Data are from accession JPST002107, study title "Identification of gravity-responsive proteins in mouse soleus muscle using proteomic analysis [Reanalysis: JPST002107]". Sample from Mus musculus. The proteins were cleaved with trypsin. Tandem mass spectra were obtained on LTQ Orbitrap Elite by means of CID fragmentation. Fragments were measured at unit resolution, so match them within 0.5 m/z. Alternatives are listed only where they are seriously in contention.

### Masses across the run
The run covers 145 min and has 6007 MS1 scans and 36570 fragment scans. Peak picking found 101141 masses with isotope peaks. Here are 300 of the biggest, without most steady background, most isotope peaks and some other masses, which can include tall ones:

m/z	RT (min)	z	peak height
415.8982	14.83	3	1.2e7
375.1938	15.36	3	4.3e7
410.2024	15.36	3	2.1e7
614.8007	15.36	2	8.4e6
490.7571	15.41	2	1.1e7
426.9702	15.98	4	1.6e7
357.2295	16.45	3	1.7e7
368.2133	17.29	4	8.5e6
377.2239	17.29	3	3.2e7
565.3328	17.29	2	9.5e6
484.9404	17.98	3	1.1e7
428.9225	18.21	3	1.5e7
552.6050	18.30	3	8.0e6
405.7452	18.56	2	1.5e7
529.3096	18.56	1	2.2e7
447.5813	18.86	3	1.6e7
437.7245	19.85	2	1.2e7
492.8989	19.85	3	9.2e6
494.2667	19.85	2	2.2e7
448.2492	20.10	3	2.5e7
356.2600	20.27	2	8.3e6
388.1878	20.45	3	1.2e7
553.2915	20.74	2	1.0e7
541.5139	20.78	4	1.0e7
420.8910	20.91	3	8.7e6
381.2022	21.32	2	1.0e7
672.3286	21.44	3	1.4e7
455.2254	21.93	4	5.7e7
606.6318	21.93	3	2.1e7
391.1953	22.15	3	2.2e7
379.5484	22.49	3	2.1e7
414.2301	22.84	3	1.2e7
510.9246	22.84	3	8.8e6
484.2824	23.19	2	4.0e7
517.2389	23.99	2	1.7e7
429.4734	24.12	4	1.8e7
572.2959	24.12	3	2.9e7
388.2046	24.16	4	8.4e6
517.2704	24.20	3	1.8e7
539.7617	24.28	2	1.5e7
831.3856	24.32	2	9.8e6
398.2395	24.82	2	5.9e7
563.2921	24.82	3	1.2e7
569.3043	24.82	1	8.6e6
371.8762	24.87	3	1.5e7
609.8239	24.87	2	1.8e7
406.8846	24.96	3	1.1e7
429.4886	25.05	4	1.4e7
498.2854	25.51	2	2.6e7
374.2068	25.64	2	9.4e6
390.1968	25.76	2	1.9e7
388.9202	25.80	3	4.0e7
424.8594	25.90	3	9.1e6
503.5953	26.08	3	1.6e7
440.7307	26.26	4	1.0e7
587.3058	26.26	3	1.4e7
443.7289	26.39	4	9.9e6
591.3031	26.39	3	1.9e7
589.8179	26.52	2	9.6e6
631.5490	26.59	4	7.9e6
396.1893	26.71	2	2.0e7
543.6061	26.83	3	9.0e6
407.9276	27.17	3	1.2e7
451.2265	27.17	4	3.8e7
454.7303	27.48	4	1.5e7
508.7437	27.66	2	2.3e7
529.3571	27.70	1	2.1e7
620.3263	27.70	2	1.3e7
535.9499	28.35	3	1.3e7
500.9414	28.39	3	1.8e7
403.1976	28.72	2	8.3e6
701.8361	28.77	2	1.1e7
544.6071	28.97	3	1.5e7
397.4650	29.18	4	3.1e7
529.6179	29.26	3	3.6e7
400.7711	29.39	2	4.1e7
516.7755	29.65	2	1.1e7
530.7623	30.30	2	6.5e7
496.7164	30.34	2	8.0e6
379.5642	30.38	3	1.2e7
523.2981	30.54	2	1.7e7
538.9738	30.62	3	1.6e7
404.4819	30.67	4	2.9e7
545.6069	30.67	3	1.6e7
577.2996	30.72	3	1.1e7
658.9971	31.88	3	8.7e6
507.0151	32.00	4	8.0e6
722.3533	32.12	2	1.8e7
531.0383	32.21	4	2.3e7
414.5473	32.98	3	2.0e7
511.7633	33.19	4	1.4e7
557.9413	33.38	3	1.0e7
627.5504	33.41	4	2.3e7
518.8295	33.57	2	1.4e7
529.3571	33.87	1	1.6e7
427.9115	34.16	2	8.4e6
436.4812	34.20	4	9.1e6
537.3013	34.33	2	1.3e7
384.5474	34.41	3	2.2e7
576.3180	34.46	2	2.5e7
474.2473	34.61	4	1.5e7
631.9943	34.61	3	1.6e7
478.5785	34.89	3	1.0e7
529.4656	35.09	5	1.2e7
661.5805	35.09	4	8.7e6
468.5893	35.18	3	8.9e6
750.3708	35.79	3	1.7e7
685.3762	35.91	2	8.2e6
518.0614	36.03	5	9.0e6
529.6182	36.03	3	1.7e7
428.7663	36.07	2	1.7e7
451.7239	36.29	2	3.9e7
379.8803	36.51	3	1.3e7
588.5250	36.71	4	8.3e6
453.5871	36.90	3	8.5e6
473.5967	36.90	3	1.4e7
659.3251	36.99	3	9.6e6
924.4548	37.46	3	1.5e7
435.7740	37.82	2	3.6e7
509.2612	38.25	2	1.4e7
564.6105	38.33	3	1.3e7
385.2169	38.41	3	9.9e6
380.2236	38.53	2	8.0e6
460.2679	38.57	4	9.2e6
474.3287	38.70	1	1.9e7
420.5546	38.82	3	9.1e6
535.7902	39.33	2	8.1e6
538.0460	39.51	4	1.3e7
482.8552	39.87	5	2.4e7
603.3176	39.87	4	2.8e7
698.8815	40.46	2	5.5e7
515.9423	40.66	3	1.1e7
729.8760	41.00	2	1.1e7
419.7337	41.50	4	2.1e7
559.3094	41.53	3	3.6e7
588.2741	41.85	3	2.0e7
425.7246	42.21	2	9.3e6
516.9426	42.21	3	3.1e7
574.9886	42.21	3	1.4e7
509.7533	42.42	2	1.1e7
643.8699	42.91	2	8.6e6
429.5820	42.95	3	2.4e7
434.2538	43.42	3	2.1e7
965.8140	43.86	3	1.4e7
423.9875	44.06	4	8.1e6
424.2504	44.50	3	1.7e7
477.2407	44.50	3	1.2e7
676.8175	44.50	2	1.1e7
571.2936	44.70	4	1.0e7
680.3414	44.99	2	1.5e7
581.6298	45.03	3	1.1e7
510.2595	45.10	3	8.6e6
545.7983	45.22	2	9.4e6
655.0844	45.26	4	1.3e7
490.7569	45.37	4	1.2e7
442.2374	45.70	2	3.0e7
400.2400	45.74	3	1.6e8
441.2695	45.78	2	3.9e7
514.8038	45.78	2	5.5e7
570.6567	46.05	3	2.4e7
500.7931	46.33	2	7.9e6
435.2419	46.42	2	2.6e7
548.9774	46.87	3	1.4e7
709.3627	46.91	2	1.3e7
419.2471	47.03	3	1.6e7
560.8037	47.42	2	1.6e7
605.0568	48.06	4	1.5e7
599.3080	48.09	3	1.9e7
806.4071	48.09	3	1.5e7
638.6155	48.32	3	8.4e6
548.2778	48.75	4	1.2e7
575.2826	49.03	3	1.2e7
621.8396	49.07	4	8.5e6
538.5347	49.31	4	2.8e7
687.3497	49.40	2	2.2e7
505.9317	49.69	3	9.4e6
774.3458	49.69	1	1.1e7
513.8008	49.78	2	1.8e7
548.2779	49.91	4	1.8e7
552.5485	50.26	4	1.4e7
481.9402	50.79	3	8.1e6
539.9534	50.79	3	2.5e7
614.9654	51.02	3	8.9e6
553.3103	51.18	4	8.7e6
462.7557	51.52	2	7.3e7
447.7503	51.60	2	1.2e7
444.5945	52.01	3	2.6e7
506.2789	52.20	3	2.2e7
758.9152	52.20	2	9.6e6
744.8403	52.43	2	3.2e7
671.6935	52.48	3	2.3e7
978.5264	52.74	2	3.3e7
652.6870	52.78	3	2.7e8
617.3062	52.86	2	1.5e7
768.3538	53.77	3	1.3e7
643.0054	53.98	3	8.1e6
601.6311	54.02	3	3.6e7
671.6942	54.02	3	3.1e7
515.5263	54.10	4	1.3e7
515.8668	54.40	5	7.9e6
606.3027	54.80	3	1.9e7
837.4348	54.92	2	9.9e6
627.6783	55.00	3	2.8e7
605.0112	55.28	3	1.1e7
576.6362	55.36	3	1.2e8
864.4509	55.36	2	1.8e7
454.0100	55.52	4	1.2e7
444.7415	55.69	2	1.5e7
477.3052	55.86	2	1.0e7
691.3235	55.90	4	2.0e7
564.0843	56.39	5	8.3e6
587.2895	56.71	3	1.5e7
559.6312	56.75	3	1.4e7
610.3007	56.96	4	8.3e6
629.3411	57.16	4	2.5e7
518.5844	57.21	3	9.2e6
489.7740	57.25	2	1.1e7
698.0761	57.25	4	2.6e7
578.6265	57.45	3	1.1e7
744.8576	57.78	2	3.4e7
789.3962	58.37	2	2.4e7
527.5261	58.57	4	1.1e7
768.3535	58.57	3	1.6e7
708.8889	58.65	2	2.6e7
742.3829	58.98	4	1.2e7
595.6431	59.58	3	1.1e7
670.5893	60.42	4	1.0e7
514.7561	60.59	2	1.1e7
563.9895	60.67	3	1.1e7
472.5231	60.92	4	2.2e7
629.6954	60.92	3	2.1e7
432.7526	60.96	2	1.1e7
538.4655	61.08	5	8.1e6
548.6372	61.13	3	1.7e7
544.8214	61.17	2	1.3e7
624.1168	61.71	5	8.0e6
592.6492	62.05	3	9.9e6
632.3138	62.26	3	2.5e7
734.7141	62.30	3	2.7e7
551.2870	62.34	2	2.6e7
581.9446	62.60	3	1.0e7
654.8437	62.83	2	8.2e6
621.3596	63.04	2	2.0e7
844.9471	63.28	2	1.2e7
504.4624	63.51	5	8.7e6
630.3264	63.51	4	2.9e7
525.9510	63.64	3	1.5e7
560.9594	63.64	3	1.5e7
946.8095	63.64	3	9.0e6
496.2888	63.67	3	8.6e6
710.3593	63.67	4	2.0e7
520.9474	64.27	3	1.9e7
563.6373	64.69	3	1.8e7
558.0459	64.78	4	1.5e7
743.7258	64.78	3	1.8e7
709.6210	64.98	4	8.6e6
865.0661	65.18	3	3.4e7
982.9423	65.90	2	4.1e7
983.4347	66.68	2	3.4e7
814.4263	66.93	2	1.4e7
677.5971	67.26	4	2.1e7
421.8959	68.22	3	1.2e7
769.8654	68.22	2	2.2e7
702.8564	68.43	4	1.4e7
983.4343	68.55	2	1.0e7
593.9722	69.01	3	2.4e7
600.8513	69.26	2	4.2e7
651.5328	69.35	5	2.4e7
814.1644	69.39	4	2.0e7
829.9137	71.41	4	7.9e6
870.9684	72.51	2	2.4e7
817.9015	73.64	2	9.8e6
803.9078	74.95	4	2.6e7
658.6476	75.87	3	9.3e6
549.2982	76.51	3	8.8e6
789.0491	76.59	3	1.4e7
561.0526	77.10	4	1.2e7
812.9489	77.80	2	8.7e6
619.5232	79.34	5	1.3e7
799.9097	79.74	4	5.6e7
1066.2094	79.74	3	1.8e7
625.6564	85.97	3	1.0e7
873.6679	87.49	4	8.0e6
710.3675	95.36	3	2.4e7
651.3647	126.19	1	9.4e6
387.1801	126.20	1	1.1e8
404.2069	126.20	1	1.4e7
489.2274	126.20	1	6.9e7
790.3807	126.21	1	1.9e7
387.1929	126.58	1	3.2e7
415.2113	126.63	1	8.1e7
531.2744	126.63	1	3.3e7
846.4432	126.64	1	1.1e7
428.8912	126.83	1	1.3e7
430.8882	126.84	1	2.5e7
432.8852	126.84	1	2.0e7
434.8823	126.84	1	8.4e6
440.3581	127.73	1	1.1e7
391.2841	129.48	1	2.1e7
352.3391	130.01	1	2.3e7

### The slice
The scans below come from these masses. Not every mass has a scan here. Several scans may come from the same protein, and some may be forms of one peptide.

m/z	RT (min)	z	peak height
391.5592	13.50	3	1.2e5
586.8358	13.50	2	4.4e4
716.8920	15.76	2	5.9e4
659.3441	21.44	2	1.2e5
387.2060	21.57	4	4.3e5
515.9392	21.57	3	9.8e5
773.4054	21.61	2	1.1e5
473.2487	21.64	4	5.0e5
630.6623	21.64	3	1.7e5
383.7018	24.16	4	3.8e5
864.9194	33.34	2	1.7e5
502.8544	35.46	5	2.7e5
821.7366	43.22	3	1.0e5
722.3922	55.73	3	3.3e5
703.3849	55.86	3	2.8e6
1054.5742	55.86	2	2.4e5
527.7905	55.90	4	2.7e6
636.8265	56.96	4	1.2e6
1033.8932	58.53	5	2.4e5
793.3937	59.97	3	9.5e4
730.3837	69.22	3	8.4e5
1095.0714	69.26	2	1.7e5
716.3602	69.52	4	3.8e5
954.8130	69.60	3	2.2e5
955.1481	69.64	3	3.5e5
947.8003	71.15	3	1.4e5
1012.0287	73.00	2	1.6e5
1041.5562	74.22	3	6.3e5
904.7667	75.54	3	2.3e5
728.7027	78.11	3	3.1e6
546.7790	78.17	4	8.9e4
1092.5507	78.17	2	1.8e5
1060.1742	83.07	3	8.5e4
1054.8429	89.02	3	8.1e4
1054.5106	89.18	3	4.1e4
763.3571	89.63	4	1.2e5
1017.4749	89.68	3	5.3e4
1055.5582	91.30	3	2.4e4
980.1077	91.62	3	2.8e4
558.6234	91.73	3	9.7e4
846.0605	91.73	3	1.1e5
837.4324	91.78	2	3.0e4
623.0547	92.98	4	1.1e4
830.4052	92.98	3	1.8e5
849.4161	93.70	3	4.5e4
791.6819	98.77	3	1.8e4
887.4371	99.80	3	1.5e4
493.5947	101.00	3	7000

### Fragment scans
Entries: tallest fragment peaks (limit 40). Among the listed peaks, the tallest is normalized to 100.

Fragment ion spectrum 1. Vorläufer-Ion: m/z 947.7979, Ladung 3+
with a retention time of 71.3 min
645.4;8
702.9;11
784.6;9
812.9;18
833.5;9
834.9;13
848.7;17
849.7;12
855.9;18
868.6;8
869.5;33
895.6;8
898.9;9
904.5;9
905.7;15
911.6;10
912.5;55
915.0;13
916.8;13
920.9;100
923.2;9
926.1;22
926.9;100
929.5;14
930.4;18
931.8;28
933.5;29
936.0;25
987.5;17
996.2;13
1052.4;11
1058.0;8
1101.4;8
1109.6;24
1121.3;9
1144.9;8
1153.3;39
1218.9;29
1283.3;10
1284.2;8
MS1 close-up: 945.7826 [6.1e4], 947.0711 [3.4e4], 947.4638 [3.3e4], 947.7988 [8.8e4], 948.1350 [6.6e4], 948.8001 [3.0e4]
Peptide matches:
1) EFEMSNLQ[Deamidated]SKIEDEQALGM[Oxidation]QLQKK, probability 40%
2) EFEMSNLQSKIEDEQALGM[Oxidation]QLQ[Deamidated]KK, probability 15%
3) EFEMSNLQSKIEDEQALGM[Oxidation]Q[Deamidated]LQKK, probability 10%
4) EFEMSNLQSKIEDEQ[Deamidated]ALGM[Oxidation]QLQKK, probability 10%
The fragments leave the site open.
From: Myosin-1 (Myh1, Q5SX40) (or a close relative), if the peptide is right
Ion assignments (top candidate):
ion	m/z
y11^2	645.4
y12^2	702.9
y21^3	812.9
y7	848.7
y7 isotope	849.7
y22^3	855.9
b15^2	905.7
y16^2 or b16-H2O^2	931.8
y17^2	996.2
y18^2	1052.4
y19^2	1109.6
y20-NH3^2	1144.9
y20^2	1153.3
y21^2	1218.9
y22^2	1283.3

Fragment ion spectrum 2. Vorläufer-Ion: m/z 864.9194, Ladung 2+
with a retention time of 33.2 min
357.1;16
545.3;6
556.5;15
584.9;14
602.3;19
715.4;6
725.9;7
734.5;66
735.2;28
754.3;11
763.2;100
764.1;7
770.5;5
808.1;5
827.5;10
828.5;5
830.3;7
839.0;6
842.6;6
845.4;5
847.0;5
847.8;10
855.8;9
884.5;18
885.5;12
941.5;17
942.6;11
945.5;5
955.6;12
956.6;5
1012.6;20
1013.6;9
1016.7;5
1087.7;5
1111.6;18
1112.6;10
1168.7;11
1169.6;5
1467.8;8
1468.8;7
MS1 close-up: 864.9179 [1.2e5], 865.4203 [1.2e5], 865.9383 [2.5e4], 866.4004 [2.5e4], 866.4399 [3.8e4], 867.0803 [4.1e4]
Peptide matches: none found

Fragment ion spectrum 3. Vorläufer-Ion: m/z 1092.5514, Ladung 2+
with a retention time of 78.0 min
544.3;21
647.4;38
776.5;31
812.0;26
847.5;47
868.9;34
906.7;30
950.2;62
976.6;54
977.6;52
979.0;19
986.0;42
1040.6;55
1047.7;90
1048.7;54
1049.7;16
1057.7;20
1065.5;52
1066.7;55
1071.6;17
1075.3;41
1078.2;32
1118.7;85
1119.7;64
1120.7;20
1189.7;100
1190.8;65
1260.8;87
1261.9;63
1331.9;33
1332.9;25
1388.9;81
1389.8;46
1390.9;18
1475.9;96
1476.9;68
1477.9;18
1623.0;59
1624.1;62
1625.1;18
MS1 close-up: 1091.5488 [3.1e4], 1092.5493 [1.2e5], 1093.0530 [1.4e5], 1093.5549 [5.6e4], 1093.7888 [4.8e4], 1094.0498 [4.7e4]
Peptide matches:
1) TLAYLFSGAAAAAEAESGGGGGKK, probability 99%
From: Myosin-1 (Myh1, Q5SX40)
Ion assignments:
ion	m/z
b5-H2O	544.3
y8	647.4
y9	776.5
y19^2	812.0
y10	847.5
b9-H2O	906.7
y21^2	950.2
y11	976.6
y22^2	986.0
y12	1047.7
y12 isotope	1048.7
b11	1066.7
y13	1118.7
y13 isotope	1119.7
y14	1189.7
y14 isotope	1190.8
y15	1260.8
y15 isotope	1261.9
y16	1331.9
y16 isotope	1332.9
y17	1388.9
y17 isotope	1389.8
y18	1475.9
y18 isotope	1476.9
y19	1623.0
y19 isotope	1624.1

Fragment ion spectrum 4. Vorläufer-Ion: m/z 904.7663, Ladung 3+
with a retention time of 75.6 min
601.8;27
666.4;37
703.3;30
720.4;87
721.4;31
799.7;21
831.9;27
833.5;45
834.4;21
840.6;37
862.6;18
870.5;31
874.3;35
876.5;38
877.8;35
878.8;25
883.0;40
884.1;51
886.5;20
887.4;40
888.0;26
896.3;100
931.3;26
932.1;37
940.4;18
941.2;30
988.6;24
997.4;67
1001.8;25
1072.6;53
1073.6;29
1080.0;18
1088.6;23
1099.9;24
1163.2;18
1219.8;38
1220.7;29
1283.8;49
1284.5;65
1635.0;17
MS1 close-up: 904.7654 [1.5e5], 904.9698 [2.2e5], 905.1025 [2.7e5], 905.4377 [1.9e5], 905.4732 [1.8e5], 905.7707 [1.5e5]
Peptide matches:
1) EFEMSNLQSKIEDEQALGM[Oxidation]QLQK, probability 90%
From: Myosin-1 (Myh1, Q5SX40) (or a close relative)
Ion assignments:
ion	m/z
y12^2 or y6-NH3	703.3
y6	720.4
y6 isotope	721.4
b14-H2O^2	831.9
y7	833.5
y7 isotope	834.4
y8-H2O	886.5
y16^2 or b16-H2O^2	931.3
b16^2	940.4
b17^2	997.4
y19^2	1088.6
b20^2	1163.2
b21^2	1219.8
b22^2	1283.8

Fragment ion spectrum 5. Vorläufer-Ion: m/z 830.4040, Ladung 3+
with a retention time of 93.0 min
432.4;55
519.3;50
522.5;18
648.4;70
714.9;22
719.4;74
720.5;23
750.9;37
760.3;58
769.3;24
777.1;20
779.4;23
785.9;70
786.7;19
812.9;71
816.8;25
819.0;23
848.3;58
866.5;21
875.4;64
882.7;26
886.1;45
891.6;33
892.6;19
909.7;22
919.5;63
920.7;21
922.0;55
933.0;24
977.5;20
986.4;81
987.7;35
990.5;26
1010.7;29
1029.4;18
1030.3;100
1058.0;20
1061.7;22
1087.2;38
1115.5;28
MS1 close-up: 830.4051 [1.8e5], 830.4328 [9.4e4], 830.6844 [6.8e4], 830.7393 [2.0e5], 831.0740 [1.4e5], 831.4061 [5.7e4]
Peptide matches:
1) SSMKTLAYLFSGAAAAAEAESGGGGGK, probability 99%
From: Myosin-1 (Myh1, Q5SX40)
Ion assignments:
ion	m/z
y6	432.4
y7	519.3
y13-H2O^2	522.5
y8 or b6	648.4
b14^2	714.9
y9 or b7	719.4
b16-H2O^2	777.1
b16^2	785.9
y10	848.3
b8	882.7
y20^2 or b18^2	886.1
y11	919.5
y11 isotope	920.7
b20^2	986.4
y12	990.5
b21^2	1029.4
b22^2	1058.0
y13	1061.7
b24^2 or y14-NH3	1115.5

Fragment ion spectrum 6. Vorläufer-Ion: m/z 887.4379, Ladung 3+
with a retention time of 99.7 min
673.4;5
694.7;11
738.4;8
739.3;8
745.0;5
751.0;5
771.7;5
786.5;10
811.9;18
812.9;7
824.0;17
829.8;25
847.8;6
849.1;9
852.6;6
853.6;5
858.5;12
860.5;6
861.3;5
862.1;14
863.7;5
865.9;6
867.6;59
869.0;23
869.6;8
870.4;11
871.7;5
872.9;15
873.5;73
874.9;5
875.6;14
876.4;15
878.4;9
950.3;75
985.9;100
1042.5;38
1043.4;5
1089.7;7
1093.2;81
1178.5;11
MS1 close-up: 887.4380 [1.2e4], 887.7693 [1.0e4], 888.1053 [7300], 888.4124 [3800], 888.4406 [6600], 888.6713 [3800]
Peptide matches:
1) SSMK[Carbamyl]TLAYLFSGAAAAAEAESGGGGGKK, probability 20%
2) [Carbamyl]-SSMKTLAYLFSGAAAAAEAESGGGGGKK, probability 15%
The fragments leave the site open.
From: Myosin-1 (Myh1, Q5SX40), if the peptide is right
Ion assignments (top candidate):
ion	m/z
b6-H2O	673.4
y17^2	694.7
y18^2	738.4
y19^2	811.9
y27^3	858.5
y21^2	950.3
y22^2	985.9
y25^2	1178.5

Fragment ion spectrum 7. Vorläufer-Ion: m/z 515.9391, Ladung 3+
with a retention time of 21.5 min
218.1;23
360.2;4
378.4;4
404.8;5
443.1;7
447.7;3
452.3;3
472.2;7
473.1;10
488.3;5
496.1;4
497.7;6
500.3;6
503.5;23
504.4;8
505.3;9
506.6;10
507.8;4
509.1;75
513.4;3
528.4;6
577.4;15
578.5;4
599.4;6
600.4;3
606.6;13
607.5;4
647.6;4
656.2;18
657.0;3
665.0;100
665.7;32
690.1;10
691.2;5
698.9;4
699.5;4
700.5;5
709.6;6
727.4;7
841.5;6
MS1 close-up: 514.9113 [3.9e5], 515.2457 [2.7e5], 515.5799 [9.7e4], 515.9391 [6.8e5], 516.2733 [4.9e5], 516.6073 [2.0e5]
Peptide matches:
1) ERIEAQNKPFDAK, probability 99%
From: Myosin-1 (Myh1, Q5SX40) (or a close relative)
Ion assignments:
ion	m/z
y2	218.1
y12^3	473.1
b4	528.4
y5	577.4
y5 isotope	578.5
b5	599.4
b11-H2O^2 or b11-NH3^2	656.2
b11^2	665.0
b6	727.4
b7	841.5

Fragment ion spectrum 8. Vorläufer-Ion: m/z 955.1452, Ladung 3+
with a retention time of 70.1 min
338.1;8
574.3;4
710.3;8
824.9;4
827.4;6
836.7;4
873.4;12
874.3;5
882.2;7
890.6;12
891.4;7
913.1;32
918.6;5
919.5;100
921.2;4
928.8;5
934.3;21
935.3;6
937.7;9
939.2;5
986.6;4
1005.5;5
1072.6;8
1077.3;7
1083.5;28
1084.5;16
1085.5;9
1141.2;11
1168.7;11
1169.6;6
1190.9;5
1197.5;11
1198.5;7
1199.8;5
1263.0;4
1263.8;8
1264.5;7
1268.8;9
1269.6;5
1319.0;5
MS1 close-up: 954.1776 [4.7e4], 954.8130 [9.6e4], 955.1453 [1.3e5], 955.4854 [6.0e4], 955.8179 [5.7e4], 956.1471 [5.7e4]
Peptide matches:
1) IIENLHDVAYKNALAN[Deamidated]PLYC[Carbamidomethyl]PDYR, probability 70%
2) IIENLHDVAYKN[Deamidated]ALANPLYC[Carbamidomethyl]PDYR, probability 15%
The fragments leave the site open.
From: Cytochrome b-c1 complex subunit 2, mitochondrial (Uqcrc2, Q9DB77)
Ion assignments (top candidate):
ion	m/z
y2	338.1
y5	710.3
y6	873.4
y6 isotope	874.3
b16-H2O^2	882.2
b9	1005.5
y18^2	1072.6
y8	1083.5
y8 isotope	1084.5
y19^2	1141.2
b10	1168.7
b10 isotope	1169.6
y20^2	1197.5
b22^2	1263.8
a11	1268.8
y22^2	1319.0

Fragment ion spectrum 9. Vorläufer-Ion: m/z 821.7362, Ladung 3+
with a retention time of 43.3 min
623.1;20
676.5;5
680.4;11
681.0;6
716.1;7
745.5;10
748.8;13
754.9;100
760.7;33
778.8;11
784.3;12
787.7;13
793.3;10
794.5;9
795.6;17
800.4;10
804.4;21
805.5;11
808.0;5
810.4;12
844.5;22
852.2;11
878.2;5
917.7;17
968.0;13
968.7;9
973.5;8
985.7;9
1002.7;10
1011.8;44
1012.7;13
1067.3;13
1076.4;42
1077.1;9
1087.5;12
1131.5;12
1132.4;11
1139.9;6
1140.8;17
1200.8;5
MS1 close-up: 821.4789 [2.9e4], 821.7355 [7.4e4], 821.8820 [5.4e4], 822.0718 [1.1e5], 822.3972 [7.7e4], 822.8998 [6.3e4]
Peptide matches:
1) LAQESTMDVEN[Deamidated]DKQQLDEKLK, probability 40%
2) LAQESTMDVENDKQQ[Deamidated]LDEKLK, probability 30%
3) LAQESTMDVENDKQ[Deamidated]QLDEKLK, probability 25%
The fragments leave the site open.
From: Myosin-1 (Myh1, Q5SX40)
Ion assignments (top candidate):
ion	m/z
y10^2	623.1
y11^2	680.4
y6	745.5
y19^3	760.7
y20^3	784.3
y13^2	794.5
y14^2	852.2
y15^2	917.7
y16^2	968.0
y17^2	1011.8
y18^2	1076.4
y19^2	1139.9

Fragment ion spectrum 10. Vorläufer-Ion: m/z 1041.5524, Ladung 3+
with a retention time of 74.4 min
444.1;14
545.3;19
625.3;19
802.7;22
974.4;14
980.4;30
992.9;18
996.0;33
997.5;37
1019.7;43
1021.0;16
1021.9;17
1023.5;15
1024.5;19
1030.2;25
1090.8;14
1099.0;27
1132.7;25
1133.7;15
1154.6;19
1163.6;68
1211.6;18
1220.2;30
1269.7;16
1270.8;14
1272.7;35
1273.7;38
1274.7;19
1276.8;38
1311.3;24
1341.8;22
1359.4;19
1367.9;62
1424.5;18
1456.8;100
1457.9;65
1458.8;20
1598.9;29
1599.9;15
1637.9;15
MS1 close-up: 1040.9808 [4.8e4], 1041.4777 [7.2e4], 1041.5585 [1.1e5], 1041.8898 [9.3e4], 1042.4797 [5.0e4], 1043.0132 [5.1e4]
Peptide matches:
1) LAEQELIETSERVQ[Deamidated]LLHSQNTSLINQK, probability 50%
2) LAEQELIETSER[Deamidated]VQLLHSQNTSLINQK, probability 10%
3) LAEQELIETSERVQLLHSQN[Deamidated]TSLINQK, probability 10%
4) LAEQELIETSERVQLLHSQ[Deamidated]NTSLINQK, probability 5%
The fragments leave the site open.
From: Myosin-7 (Myh7, Q91Z83) (or a close relative), if the peptide is right
Ion assignments (top candidate):
ion	m/z
y25^3	980.4
b26^3	992.9
b17^2	996.0
y19^2	1099.0
y10	1132.7
y10 isotope	1133.7
y20-H2O^2	1154.6
y20^2	1163.6
y21^2	1220.2
y11	1269.7
y11 isotope	1270.8
y22^2	1276.8
b23^2	1311.3
b24^2	1367.9

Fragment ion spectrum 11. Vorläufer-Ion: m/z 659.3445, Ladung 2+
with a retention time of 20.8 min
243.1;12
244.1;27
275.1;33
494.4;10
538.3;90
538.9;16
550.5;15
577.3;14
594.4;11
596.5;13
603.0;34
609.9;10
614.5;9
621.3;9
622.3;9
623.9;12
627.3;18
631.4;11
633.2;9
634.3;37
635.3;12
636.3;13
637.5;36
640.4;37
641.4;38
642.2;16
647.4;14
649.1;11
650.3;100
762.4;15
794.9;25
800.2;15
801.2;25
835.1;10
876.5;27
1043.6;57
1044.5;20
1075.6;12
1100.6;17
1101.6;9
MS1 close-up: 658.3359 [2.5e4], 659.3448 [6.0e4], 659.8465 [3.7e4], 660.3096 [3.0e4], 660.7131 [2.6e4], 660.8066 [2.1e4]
Peptide matches:
1) IEAQNKPFDAK[Carbamidomethyl], probability 35%
2) IEAQNKPFD[Carbamidomethyl]AK, probability 20%
3) IEAQNK[Carbamidomethyl]PFDAK, probability 15%
The fragments leave the site open.
From: Myosin-1 (Myh1, Q5SX40) (or a close relative), if the peptide is right
Ion assignments (top candidate):
ion	m/z
b2	243.1
y2	275.1
y9^2 or b5-H2O	538.3
y10^2	603.0
y5	634.3
y5 isotope	635.3
parent-H2O^2	650.3
y6	762.4
y7	876.5
b9	1043.6
b9 isotope	1044.5
y9	1075.6

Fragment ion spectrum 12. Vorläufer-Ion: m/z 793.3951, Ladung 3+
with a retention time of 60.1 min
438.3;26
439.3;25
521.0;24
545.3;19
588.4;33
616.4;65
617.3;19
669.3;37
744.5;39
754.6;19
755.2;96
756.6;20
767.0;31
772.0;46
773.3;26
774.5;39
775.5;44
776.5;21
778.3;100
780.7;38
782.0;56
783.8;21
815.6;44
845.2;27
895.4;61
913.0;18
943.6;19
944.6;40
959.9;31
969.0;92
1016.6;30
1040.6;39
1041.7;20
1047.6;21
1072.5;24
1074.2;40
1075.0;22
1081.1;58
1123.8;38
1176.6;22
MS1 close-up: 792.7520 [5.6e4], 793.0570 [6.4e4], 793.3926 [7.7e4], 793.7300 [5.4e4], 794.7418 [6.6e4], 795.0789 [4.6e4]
Peptide matches: no reliable match

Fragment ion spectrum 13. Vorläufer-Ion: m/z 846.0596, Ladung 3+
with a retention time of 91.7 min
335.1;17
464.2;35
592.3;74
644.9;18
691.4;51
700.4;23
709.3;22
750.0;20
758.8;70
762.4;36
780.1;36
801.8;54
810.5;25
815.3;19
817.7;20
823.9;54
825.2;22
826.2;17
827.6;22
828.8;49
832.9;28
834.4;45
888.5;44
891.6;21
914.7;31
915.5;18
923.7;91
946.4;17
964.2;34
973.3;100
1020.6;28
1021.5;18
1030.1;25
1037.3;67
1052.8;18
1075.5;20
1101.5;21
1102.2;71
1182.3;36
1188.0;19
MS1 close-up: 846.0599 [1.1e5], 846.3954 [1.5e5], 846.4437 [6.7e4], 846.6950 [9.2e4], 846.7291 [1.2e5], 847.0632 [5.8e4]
Peptide matches:
1) K[Carbamidomethyl]MDADLSQLQTEVEEAVQEC[Carbamidomethyl]R, probability 20%
2) [Carbamidomethyl]-KMDADLSQLQTEVEEAVQEC[Carbamidomethyl]R, probability 15%
3) KMD[Carbamidomethyl]ADLSQLQTEVEEAVQEC[Carbamidomethyl]R, probability 10%
4) KM[Carbamidomethyl]DADLSQLQTEVEEAVQEC[Carbamidomethyl]R, probability 10%
The fragments leave the site open.
From: Myosin-7 (Myh7, Q91Z83), if the peptide is right
Ion assignments (top candidate):
ion	m/z
y2	335.1
y3	464.2
y4	592.3
b11^2	644.9
y5	691.4
b12-H2O^2	700.4
b12^2	709.3
b13-H2O^2	750.0
b13^2	758.8
y6	762.4
y7	891.6
b16-H2O^2	914.7
b16^2	923.7
b8	946.4
b17-H2O^2	964.2
b17^2	973.3
y8	1020.6
y8 isotope	1021.5
b18^2	1037.3

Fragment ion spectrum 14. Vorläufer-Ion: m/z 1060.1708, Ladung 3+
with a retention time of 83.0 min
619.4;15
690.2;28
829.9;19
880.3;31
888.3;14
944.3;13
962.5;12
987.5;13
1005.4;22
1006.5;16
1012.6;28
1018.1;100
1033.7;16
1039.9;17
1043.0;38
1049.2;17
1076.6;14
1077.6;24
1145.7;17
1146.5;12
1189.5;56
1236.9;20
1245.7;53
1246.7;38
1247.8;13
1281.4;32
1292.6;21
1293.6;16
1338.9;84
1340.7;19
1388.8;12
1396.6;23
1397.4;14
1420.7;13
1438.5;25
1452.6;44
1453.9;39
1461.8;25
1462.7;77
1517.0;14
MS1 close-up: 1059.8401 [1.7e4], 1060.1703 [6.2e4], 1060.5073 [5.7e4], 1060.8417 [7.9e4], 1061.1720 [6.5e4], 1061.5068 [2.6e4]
Peptide matches:
1) MVALM[Oxidation]QEKNDLQLQVQSEADSLADAEER as its M+1 isotope, probability 20%
2) MVALM[Oxidation]QEKN[Deamidated]DLQLQVQSEADSLADAEER, probability 20%
3) MVALM[Oxidation]QEKNDLQ[Deamidated]LQVQSEADSLADAEER, probability 10%
4) MVALM[Oxidation]QEKNDLQLQ[Deamidated]VQSEADSLADAEER, probability 10%
From: Myosin-1 (Myh1, Q5SX40), if the peptide is right
Ion assignments (top candidate):
ion	m/z
y5	619.4
y6 or b6	690.2
b14^2	829.9
y9	1005.4
y9 isotope	1006.5
y10	1076.6
y12	1292.6
y12 isotope	1293.6
y13	1420.7
y25^2	1438.5

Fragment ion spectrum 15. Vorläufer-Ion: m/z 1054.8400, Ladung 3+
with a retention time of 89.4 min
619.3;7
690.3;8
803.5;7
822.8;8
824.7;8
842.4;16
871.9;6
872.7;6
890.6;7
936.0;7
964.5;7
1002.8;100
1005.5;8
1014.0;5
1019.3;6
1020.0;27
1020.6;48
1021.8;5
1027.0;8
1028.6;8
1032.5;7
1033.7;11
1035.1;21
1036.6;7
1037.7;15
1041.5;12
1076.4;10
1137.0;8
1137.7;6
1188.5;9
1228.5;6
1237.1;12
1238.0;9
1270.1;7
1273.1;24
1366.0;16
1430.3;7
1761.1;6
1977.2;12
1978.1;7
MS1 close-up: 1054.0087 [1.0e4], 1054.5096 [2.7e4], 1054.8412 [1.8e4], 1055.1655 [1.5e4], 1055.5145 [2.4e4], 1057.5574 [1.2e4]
Peptide matches:
1) MVALMQEKN[Deamidated]DLQLQVQSEADSLADAEER, probability 35%
2) MVALMQEKNDLQ[Deamidated]LQVQSEADSLADAEER, probability 15%
3) MVALMQ[Deamidated]EKNDLQLQVQSEADSLADAEER, probability 15%
4) MVALMQEKNDLQLQ[Deamidated]VQSEADSLADAEER, probability 10%
The fragments leave the site open.
From: Myosin-1 (Myh1, Q5SX40), if the peptide is right
Ion assignments (top candidate):
ion	m/z
y5	619.3
y6	690.3
b14^2	822.8
y8	890.6
y9	1005.5
b9-H2O	1028.6
b18-H2O^2	1035.1
y10	1076.4
b20^2	1137.0
y11-NH3	1188.5
b22^2	1237.1
b23^2	1273.1
b26^2	1430.3
y16	1761.1

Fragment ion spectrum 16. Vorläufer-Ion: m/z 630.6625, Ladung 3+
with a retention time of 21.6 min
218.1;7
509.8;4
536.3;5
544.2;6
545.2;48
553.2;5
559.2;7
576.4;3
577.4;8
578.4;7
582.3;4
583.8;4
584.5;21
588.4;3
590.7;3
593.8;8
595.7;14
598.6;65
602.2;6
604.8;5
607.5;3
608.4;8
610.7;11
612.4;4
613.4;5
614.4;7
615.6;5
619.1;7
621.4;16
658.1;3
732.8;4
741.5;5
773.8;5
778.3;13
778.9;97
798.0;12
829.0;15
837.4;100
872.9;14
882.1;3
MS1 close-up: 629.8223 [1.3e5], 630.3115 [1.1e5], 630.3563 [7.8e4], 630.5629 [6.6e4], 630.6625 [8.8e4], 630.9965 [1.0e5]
Peptide matches:
1) SEKERIEAQNKPFDAK, probability 90%
From: Myosin-1 (Myh1, Q5SX40) (or a close relative)
Ion assignments:
ion	m/z
y2	218.1
y9^2	509.8
b9^2	536.3
y5	577.4
b10-H2O^2	584.5
b5-H2O	612.4
b5-NH3	613.4
y13^2	773.8
b15^2	872.9

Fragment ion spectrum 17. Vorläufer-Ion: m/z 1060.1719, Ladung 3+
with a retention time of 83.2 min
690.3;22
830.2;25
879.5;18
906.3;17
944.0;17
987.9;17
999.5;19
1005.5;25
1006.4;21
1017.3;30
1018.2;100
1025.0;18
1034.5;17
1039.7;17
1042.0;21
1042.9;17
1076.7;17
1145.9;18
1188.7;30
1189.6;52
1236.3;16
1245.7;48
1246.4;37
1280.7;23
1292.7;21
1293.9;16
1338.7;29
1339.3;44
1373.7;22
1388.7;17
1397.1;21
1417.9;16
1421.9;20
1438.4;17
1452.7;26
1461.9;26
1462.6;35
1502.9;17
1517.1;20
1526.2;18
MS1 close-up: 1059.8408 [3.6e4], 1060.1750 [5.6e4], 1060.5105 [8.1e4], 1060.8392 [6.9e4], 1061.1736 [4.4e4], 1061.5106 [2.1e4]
Peptide matches:
1) M[Oxidation]VALMQEKNDLQLQVQ[Deamidated]SEADSLADAEER, probability 35%
2) M[Oxidation]VALMQEKNDLQLQVQSEADSLADAEER as its M+1 isotope, probability 15%
3) MVALM[Oxidation]QEKNDLQLQ[Deamidated]VQSEADSLADAEER, probability 10%
4) M[Oxidation]VALMQEKN[Deamidated]DLQLQVQSEADSLADAEER, probability 10%
From: Myosin-1 (Myh1, Q5SX40), if the peptide is right
Ion assignments (top candidate):
ion	m/z
y6 or b6	690.3
b14^2	830.2
b15^2	879.5
b16^2	944.0
b17^2	987.9
y9	1005.5
y9 isotope	1006.4
y10	1076.7
b21^2 or y11-NH3	1188.7
b22-H2O^2 or y22-H2O^2	1236.3
b23^2	1280.7
y12	1292.7
y12 isotope	1293.9
b25^2	1373.7
b12	1417.9
b26^2	1438.4
b27^2 or a13	1502.9

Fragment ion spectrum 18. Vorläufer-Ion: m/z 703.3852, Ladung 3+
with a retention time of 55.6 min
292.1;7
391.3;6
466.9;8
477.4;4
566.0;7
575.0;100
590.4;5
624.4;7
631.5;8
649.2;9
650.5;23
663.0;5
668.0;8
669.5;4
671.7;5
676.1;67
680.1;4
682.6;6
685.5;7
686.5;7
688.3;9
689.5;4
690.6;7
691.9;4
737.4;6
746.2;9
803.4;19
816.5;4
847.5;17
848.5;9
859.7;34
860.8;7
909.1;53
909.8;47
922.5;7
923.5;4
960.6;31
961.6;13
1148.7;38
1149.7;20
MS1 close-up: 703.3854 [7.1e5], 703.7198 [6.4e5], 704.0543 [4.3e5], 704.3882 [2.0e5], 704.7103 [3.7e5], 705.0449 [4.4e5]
Peptide matches:
1) YKVLNASAIPEGQFIDSKK, probability 99%
From: Myosin-1 (Myh1, Q5SX40) (or a close relative)
Ion assignments:
ion	m/z
b2	292.1
b3	391.3
y4	477.4
y10^2	575.0
y5	590.4
y11^2	631.5
b13^2	686.5
y6	737.4
y14^2	746.2
y15^2	803.4
b15^2	816.5
b8	847.5
b8 isotope	848.5
y16^2	859.7
y17^2	909.1
y8	922.5
y8 isotope	923.5
b9	960.6
b9 isotope	961.6
y10	1148.7
y10 isotope	1149.7

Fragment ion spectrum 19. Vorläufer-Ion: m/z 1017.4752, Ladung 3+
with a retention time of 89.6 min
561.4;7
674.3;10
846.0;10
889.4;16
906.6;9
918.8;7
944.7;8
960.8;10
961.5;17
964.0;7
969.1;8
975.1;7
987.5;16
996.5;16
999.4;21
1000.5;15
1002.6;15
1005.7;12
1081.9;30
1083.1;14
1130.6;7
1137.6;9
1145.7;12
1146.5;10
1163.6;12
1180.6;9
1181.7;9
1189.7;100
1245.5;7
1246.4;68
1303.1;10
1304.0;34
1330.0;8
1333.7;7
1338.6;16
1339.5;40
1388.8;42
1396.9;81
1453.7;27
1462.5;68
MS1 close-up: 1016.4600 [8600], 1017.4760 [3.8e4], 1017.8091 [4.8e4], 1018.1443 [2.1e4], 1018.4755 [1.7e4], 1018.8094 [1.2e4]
Peptide matches:
1) KMDADLSQLQTEVEEAVQEC[Carbamidomethyl]RNAEEK, probability 99%
From: Myosin-7 (Myh7, Q91Z83)
Ion assignments:
ion	m/z
b5	561.4
b6	674.3
y14^2	846.0
b8	889.4
y7	906.6
b17^2	944.7
y16^2	960.8
y25^3	975.1
b18-H2O^2	999.4
b9	1002.6
y18^2	1081.9
b10	1130.6
y19^2	1145.7
y9	1163.6
y22^2	1303.1
y11	1333.7
y23^2	1338.6
y12	1462.5

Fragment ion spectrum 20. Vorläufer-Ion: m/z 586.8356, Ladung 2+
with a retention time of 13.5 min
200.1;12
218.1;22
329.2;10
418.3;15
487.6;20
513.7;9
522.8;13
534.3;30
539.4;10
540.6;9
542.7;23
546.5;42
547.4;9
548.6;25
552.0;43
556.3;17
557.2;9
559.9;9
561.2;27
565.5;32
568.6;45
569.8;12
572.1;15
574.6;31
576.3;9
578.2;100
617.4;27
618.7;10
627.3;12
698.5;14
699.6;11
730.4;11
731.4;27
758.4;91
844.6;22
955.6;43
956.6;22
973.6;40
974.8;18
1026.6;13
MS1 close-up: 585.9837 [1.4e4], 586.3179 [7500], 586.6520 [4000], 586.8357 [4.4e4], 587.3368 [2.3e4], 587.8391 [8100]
Peptide matches:
1) AKENLAKAEAK, probability 99%
From: Myosin-1 (Myh1, Q5SX40)
Ion assignments:
ion	m/z
b2	200.1
y2	218.1
b3	329.2
y4	418.3
y9^2	487.6
b5-NH3	539.4
y5	546.5
y5 isotope	547.4
b5	556.3
parent-H2O^2	578.2
y6	617.4
b6	627.3
y7	730.4
y8	844.6
b9	955.6
y9	973.6
y9 isotope	974.8
b10	1026.6

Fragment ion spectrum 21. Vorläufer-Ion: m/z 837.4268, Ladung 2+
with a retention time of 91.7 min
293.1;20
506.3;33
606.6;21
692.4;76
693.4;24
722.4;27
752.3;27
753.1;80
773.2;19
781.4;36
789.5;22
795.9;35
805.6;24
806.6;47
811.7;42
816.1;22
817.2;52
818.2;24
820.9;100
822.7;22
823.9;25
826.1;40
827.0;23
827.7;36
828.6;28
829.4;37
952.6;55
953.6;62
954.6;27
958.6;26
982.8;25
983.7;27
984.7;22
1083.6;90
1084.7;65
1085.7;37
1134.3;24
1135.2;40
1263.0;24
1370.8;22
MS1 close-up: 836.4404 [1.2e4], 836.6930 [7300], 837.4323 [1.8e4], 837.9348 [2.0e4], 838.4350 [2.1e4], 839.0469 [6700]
Peptide matches:
1) AVYEKMFLWMVTR, probability 90%
From: Myosin-1 (Myh1, Q5SX40) (or a close relative)
Ion assignments:
ion	m/z
y4	506.3
y9^2	606.6
y5	692.4
y5 isotope	693.4
b6	722.4
y11^2	752.3
y6	805.6
parent-NH3^2	829.4
y7	952.6
y8	1083.6
y8 isotope	1084.7
a11	1370.8

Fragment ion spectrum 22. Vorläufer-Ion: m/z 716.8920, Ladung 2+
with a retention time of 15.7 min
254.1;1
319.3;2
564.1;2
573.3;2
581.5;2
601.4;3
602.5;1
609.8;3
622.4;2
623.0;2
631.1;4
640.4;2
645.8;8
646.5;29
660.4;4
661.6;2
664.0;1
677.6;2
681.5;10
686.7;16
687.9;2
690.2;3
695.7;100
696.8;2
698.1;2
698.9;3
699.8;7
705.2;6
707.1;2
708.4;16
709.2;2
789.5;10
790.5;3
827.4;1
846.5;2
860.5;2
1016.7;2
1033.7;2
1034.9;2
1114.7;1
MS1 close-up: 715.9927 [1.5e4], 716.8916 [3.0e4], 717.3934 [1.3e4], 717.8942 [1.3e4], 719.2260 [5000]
Peptide matches:
1) ATVQSR[Deamidated]EGGKVTAK, probability 75%
2) ATVQ[Deamidated]SREGGKVTAK, probability 10%
The fragments leave the site open.
From: Myosin-1 (Myh1, Q5SX40) (or a close relative)
Ion assignments (top candidate):
ion	m/z
y3	319.3
y11^2	581.5
y12^2	631.1
y7	660.4
y13^2	681.5
y8	789.5
y8 isotope	790.5
y10	1033.7
y10 isotope	1034.9
b11	1114.7

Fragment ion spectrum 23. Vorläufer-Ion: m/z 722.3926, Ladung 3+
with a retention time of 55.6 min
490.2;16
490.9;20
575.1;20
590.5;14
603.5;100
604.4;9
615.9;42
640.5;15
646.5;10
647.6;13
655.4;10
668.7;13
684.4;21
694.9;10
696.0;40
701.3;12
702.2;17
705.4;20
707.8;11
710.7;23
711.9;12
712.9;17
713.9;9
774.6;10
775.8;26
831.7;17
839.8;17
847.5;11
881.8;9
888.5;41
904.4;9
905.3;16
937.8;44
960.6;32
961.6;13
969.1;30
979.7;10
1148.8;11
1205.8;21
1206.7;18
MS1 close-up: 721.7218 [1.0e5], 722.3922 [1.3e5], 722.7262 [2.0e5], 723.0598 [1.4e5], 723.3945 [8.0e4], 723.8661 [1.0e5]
Peptide matches:
1) YKVLNASAIPEGQFIDSK[Carbamidomethyl]K, probability 20%
2) YKVLNASAIPEGQFID[Carbamidomethyl]SKK, probability 15%
The fragments leave the site open.
From: Myosin-1 (Myh1, Q5SX40) (or a close relative), if the peptide is right
Ion assignments (top candidate):
ion	m/z
a5	590.5
y10^2	603.5
y5	647.6
y14^2	774.6
y15^2	831.7
b8	847.5
y17^2	937.8
b9	960.6
b9 isotope	961.6
y8	979.7
y10	1205.8
y10 isotope	1206.7

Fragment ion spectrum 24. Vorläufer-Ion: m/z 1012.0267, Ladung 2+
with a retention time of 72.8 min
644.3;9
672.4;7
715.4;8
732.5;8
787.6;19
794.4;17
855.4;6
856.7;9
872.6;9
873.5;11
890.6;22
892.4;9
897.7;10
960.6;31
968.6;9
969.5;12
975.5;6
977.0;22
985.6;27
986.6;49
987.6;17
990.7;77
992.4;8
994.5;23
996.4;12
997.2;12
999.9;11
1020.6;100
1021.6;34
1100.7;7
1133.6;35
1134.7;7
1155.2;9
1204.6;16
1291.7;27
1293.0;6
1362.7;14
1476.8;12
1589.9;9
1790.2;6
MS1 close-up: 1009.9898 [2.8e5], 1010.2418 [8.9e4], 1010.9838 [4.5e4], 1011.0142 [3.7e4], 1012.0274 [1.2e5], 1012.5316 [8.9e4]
Peptide matches:
1) YK[Carbamyl]VLNASAIPEGQFIDSK, probability 70%
2) [Carbamyl]-YKVLNASAIPEGQFIDSK, probability 20%
The fragments leave the site open.
From: Myosin-1 (Myh1, Q5SX40) (or a close relative)
Ion assignments (top candidate):
ion	m/z
b5-NH3 or b12^2	644.3
b6-NH3	715.4
b6	732.5
y7	794.4
b8-H2O	872.6
b8-NH3	873.5
b8	890.6
a9	975.5
b9-H2O	985.6
b9-NH3	986.6
b9-NH3 isotope	987.6
y9	1020.6
y9 isotope	1021.6
b10	1100.7
y10	1133.6
y10 isotope	1134.7
y11	1204.6
y12	1291.7
y13	1362.7
y14	1476.8
y15	1589.9
b16	1790.2

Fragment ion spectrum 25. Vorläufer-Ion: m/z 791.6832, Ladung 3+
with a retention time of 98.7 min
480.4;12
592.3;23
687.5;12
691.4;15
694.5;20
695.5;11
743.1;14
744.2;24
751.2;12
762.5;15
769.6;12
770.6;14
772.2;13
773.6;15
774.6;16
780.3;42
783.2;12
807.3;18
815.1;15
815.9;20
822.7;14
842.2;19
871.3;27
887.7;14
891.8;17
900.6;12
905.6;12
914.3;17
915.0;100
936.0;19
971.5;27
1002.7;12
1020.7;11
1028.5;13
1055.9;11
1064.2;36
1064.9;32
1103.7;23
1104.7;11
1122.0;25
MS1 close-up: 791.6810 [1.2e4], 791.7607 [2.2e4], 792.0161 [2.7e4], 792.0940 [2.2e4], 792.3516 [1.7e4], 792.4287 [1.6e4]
Peptide matches:
1) MDADLSQLQTEVEEAVQEC[Carbamidomethyl]R and a sodium ion in place of a proton (+21.982 Da), position not fixed by the fragments, probability 90%
From: Myosin-7 (Myh7, Q91Z83)
Ion assignments:
ion	m/z
y4	592.3
y5	691.4
y6	762.5
y13^2	807.3
b15^2	842.2
y14^2	871.3
b9 or y8-H2O	1002.7
y8	1020.7
y17^2	1028.5
y18^2	1064.2
b10	1103.7
b10 isotope	1104.7
y19^2	1122.0

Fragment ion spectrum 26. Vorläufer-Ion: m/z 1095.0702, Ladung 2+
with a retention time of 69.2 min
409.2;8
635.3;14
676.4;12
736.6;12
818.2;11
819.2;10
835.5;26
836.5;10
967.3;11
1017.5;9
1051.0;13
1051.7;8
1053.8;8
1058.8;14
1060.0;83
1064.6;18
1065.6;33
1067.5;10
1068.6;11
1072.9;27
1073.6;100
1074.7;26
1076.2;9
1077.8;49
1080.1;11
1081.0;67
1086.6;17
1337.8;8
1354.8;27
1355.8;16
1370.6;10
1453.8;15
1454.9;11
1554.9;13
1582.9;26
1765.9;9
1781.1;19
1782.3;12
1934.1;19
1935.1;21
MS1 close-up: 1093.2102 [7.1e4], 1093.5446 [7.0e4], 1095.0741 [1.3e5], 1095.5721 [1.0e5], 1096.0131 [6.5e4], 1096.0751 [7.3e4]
Peptide matches:
1) RVPAPTNLQFTEVTPESFR, probability 99%
From: Collagen alpha-1(XII) chain (Col12a1, Q60847)
Ion assignments:
ion	m/z
y3	409.2
y5	635.3
b7 or y6	736.6
y7	835.5
y7 isotope	836.5
y18^2	1017.5
y9	1065.6
b12-NH3	1337.8
b12	1354.8
b12 isotope	1355.8
y12 or b13	1453.8
b14	1554.9
y15	1765.9
b16	1781.1
b16 isotope	1782.3
y17	1934.1
y17 isotope	1935.1

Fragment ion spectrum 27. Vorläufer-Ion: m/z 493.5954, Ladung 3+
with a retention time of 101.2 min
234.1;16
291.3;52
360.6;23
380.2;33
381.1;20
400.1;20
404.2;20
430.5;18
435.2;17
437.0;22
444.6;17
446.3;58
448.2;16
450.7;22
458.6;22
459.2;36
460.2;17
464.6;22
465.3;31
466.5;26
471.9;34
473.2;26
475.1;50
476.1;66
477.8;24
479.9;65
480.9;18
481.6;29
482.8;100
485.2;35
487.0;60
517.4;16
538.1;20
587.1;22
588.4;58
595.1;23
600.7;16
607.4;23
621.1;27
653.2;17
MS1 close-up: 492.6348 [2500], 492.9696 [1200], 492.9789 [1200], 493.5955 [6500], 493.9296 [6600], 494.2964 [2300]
Peptide matches:
1) MSADAMLK[Carbamyl]ALLGSK, probability 90%
From: Troponin I, fast skeletal muscle (Tnni2, P13412)
Ion assignments:
ion	m/z
y2	234.1
y3	291.3
y7^2	380.2
y4	404.2
y8^2	437.0
b8^2	446.3
b5	476.1
y5	517.4
y10^2 or b10^2	538.1
y6	588.4
b11^2	595.1
b6	607.4

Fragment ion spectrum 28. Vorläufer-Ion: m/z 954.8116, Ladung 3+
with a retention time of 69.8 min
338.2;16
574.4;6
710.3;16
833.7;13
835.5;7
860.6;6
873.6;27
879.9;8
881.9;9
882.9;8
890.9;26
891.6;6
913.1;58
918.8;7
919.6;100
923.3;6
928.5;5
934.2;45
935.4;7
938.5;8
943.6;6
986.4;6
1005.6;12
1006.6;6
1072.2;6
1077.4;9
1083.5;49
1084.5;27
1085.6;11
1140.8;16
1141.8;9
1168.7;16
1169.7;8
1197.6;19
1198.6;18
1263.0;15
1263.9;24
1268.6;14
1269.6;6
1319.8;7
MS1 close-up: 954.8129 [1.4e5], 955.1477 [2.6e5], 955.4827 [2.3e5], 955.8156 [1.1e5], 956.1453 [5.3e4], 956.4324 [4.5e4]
Peptide matches:
1) IIENLHDVAYKNALANPLYC[Carbamidomethyl]PDYR, probability 99%
From: Cytochrome b-c1 complex subunit 2, mitochondrial (Uqcrc2, Q9DB77)
Ion assignments:
ion	m/z
y2	338.2
y5	710.3
b15^2	833.7
b7	835.5
b16-H2O^2 or b16-NH3^2	881.9
b16^2 or b23-H2O^3	890.9
y7	986.4
b9	1005.6
b9 isotope	1006.6
y18^2	1072.2
b19^2	1077.4
y8	1083.5
y8 isotope	1084.5
y19^2	1140.8
b10	1168.7
b10 isotope	1169.7
y9	1197.6
b22^2	1263.0
y10	1268.6
y10 isotope	1269.6

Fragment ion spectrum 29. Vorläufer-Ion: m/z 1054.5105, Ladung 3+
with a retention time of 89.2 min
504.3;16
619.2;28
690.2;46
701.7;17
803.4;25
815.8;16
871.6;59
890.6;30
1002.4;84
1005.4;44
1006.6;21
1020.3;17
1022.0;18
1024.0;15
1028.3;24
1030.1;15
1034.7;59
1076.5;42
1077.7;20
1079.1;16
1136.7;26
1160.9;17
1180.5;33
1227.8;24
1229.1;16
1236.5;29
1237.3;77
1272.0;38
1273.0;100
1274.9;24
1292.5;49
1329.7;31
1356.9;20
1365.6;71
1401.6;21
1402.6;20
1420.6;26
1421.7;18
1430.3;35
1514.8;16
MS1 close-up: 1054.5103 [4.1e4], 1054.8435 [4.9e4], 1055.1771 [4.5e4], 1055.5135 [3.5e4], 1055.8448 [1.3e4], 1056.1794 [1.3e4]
Peptide matches:
1) MVALMQEKNDLQLQVQSEADSLADAEER, probability 99%
From: Myosin-1 (Myh1, Q5SX40)
Ion assignments:
ion	m/z
y4	504.3
y5	619.2
y6	690.2
y7 or b7	803.4
b15^2	871.6
y9	1005.4
y9 isotope	1006.6
b18-H2O^2	1034.7
y10	1076.5
b19^2	1079.1
b20^2	1136.7
y21^2 or b21^2	1180.5
b22-H2O^2	1227.8
b22^2	1236.5
b23^2	1272.0
y12	1292.5
b24^2	1329.7
b25^2	1365.6
b12	1401.6
b12 isotope	1402.6
y13	1420.6
y13 isotope	1421.7
b13	1514.8

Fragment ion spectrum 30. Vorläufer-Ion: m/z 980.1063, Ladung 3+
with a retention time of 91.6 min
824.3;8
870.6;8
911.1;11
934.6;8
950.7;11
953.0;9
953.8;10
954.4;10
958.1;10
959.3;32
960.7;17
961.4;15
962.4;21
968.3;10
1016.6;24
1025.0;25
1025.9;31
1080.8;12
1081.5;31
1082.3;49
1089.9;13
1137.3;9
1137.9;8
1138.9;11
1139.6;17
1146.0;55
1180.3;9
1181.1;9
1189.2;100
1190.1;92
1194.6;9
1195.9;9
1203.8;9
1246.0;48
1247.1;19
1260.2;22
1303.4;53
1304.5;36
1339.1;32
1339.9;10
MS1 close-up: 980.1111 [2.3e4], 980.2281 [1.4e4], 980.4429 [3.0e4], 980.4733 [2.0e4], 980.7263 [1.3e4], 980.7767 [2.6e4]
Compared with scan 19, this peptide measures about 112.11 Da lighter. Shared peaks include that scan's y18^2, y19^2, y22^2 and y23^2.
Peptide matches:
1) M[Oxidation]DADLSQLQTEVEEAVQEC[Carbamidomethyl]RNAEEK, probability 90%
From: Myosin-7 (Myh7, Q91Z83)
Ion assignments:
ion	m/z
y16^2	961.4
y17^2	1025.0
y18^2	1081.5
y19^2	1146.0
y20^2	1189.2
y21^2	1246.0
y22^2	1303.4
y23^2	1339.1

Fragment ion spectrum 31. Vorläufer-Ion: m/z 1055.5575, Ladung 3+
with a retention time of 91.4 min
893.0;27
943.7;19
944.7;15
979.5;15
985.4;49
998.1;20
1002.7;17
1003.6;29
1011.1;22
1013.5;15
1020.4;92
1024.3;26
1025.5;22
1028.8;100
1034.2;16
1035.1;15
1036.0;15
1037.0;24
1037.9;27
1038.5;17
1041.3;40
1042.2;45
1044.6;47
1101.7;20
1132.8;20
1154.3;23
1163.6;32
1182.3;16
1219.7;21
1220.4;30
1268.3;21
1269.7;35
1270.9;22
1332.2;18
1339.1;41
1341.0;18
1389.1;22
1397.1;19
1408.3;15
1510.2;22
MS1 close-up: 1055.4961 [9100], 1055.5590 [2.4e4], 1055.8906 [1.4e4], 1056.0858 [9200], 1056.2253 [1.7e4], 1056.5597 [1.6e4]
Peptide matches:
1) [Carbamyl]-LAEQELIETSERVQLLHSQNTSLINQK, probability 25%
From: Myosin-7 (Myh7, Q91Z83) (or a close relative), if the peptide is right
Ion assignments:
ion	m/z
y10	1132.8
y20^2	1163.6
y21^2	1219.7
y11	1269.7
y23^2	1341.0
b24^2	1389.1
b26^2	1510.2

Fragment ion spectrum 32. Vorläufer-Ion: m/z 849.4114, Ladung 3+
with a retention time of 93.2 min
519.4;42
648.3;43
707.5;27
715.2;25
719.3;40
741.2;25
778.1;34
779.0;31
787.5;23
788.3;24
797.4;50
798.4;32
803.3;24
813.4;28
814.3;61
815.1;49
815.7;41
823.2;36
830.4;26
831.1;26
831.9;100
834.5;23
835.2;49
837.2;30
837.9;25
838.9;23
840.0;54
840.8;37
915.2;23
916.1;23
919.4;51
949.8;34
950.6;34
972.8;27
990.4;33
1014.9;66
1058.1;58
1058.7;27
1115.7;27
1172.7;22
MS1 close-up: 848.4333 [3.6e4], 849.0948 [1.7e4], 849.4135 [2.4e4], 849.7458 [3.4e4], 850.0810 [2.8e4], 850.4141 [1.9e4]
Peptide matches:
1) [Carbamidomethyl]-SSMKTLAYLFSGAAAAAEAESGGGGGK, probability 15%
2) SSMK[Carbamidomethyl]TLAYLFSGAAAAAEAESGGGGGK, probability 10%
3) SSM[Carbamidomethyl]KTLAYLFSGAAAAAEAESGGGGGK, probability 5%
The fragments leave the site open.
From: Myosin-1 (Myh1, Q5SX40), if the peptide is right
Ion assignments (top candidate):
ion	m/z
y8	648.3
y9	719.3
b16^2	814.3
y10-H2O	830.4
y11	919.4
b19^2	949.8
y12	990.4
b20^2	1014.9
b21^2	1058.1

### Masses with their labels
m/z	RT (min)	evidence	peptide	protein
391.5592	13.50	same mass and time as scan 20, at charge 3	AKENLAKAEAK	Myh1
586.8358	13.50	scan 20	AKENLAKAEAK	Myh1
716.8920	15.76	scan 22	ATVQSR[Deamidated]EGGKVTAK (site uncertain)	Myh1 (or a close relative)
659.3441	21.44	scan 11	IEAQNKPFDAK[Carbamidomethyl] (only a guess)	Myh1 (or a close relative), if the peptide is right
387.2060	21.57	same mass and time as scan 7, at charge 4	ERIEAQNKPFDAK	Myh1 (or a close relative)
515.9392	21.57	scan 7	ERIEAQNKPFDAK	Myh1 (or a close relative)
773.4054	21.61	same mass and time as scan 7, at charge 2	ERIEAQNKPFDAK	Myh1 (or a close relative)
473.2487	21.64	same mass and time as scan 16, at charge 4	SEKERIEAQNKPFDAK	Myh1 (or a close relative)
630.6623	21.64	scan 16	SEKERIEAQNKPFDAK	Myh1 (or a close relative)
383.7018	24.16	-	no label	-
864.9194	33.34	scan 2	no label	-
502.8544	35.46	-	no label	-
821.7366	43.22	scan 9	LAQESTMDVEN[Deamidated]DKQQLDEKLK (site uncertain)	Myh1
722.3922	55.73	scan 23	YKVLNASAIPEGQFIDSK[Carbamidomethyl]K (only a guess)	Myh1 (or a close relative), if the peptide is right
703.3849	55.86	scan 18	YKVLNASAIPEGQFIDSKK	Myh1 (or a close relative)
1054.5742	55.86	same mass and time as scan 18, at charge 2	YKVLNASAIPEGQFIDSKK	Myh1 (or a close relative)
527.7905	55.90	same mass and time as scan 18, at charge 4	YKVLNASAIPEGQFIDSKK	Myh1 (or a close relative)
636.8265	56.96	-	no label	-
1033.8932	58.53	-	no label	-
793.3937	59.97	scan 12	no label	-
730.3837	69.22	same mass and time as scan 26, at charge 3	RVPAPTNLQFTEVTPESFR	Col12a1
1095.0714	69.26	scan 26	RVPAPTNLQFTEVTPESFR	Col12a1
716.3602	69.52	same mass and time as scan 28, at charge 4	IIENLHDVAYKNALANPLYC[Carbamidomethyl]PDYR	Uqcrc2
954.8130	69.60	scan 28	IIENLHDVAYKNALANPLYC[Carbamidomethyl]PDYR	Uqcrc2
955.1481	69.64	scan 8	IIENLHDVAYKNALAN[Deamidated]PLYC[Carbamidomethyl]PDYR (site uncertain)	Uqcrc2
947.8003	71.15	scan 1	EFEMSNLQ[Deamidated]SKIEDEQALGM[Oxidation]QLQKK (only a guess)	Myh1 (or a close relative), if the peptide is right
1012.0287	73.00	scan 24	YK[Carbamyl]VLNASAIPEGQFIDSK (site uncertain)	Myh1 (or a close relative)
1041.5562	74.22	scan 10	LAEQELIETSERVQ[Deamidated]LLHSQNTSLINQK (uncertain)	Myh7 (or a close relative), if the peptide is right
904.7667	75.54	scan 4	EFEMSNLQSKIEDEQALGM[Oxidation]QLQK	Myh1 (or a close relative)
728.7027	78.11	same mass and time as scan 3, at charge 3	TLAYLFSGAAAAAEAESGGGGGKK	Myh1
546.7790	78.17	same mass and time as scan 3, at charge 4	TLAYLFSGAAAAAEAESGGGGGKK	Myh1
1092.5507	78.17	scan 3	TLAYLFSGAAAAAEAESGGGGGKK	Myh1
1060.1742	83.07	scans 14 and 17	M[Oxidation]VALMQEKNDLQLQVQ[Deamidated]SEADSLADAEER (only a guess)	Myh1, if the peptide is right
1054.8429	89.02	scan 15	MVALMQEKN[Deamidated]DLQLQVQSEADSLADAEER (only a guess)	Myh1, if the peptide is right
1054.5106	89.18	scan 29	MVALMQEKNDLQLQVQSEADSLADAEER	Myh1
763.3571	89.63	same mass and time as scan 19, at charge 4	KMDADLSQLQTEVEEAVQEC[Carbamidomethyl]RNAEEK	Myh7
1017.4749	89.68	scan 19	KMDADLSQLQTEVEEAVQEC[Carbamidomethyl]RNAEEK	Myh7
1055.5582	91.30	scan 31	[Carbamyl]-LAEQELIETSERVQLLHSQNTSLINQK (only a guess)	Myh7 (or a close relative), if the peptide is right
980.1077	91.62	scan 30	M[Oxidation]DADLSQLQTEVEEAVQEC[Carbamidomethyl]RNAEEK	Myh7
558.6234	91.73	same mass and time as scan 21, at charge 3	AVYEKMFLWMVTR	Myh1 (or a close relative)
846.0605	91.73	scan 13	K[Carbamidomethyl]MDADLSQLQTEVEEAVQEC[Carbamidomethyl]R (only a guess)	Myh7, if the peptide is right
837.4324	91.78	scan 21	AVYEKMFLWMVTR	Myh1 (or a close relative)
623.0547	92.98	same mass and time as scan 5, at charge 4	SSMKTLAYLFSGAAAAAEAESGGGGGK	Myh1
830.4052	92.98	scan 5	SSMKTLAYLFSGAAAAAEAESGGGGGK	Myh1
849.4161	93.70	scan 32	[Carbamidomethyl]-SSMKTLAYLFSGAAAAAEAESGGGGGK (only a guess)	Myh1, if the peptide is right
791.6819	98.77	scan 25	MDADLSQLQTEVEEAVQEC[Carbamidomethyl]R, carrying a sodium ion in place of a proton (+21.982 Da) at an undetermined site	Myh7
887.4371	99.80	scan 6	SSMK[Carbamyl]TLAYLFSGAAAAAEAESGGGGGKK (only a guess)	Myh1, if the peptide is right
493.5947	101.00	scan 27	MSADAMLK[Carbamyl]ALLGSK	Tnni2

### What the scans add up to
- Scans 3, 4, 5, 7, 9, 16, 18, 20, 21, 22, 24 and 29: 12 peptides of Myosin-1 (Myh1, Q5SX40). These scans cover residues 20-35, 50-63, 433-445, 615-642, 729-747, 866-876, 884-911, 1068-1088 and 1091-1113 of its 1942 residues. 7 of the peptides could also come from a close relative. Scans 1, 6, 11, 14, 15, 17, 23 and 32 may belong here too.
- Scans 19, 25 and 30: 3 peptides of Myosin-7 (Myh7, Q91Z83). These scans cover residues 1729-1754 of its 1935 residues. Scans 10, 13 and 31 may belong here too.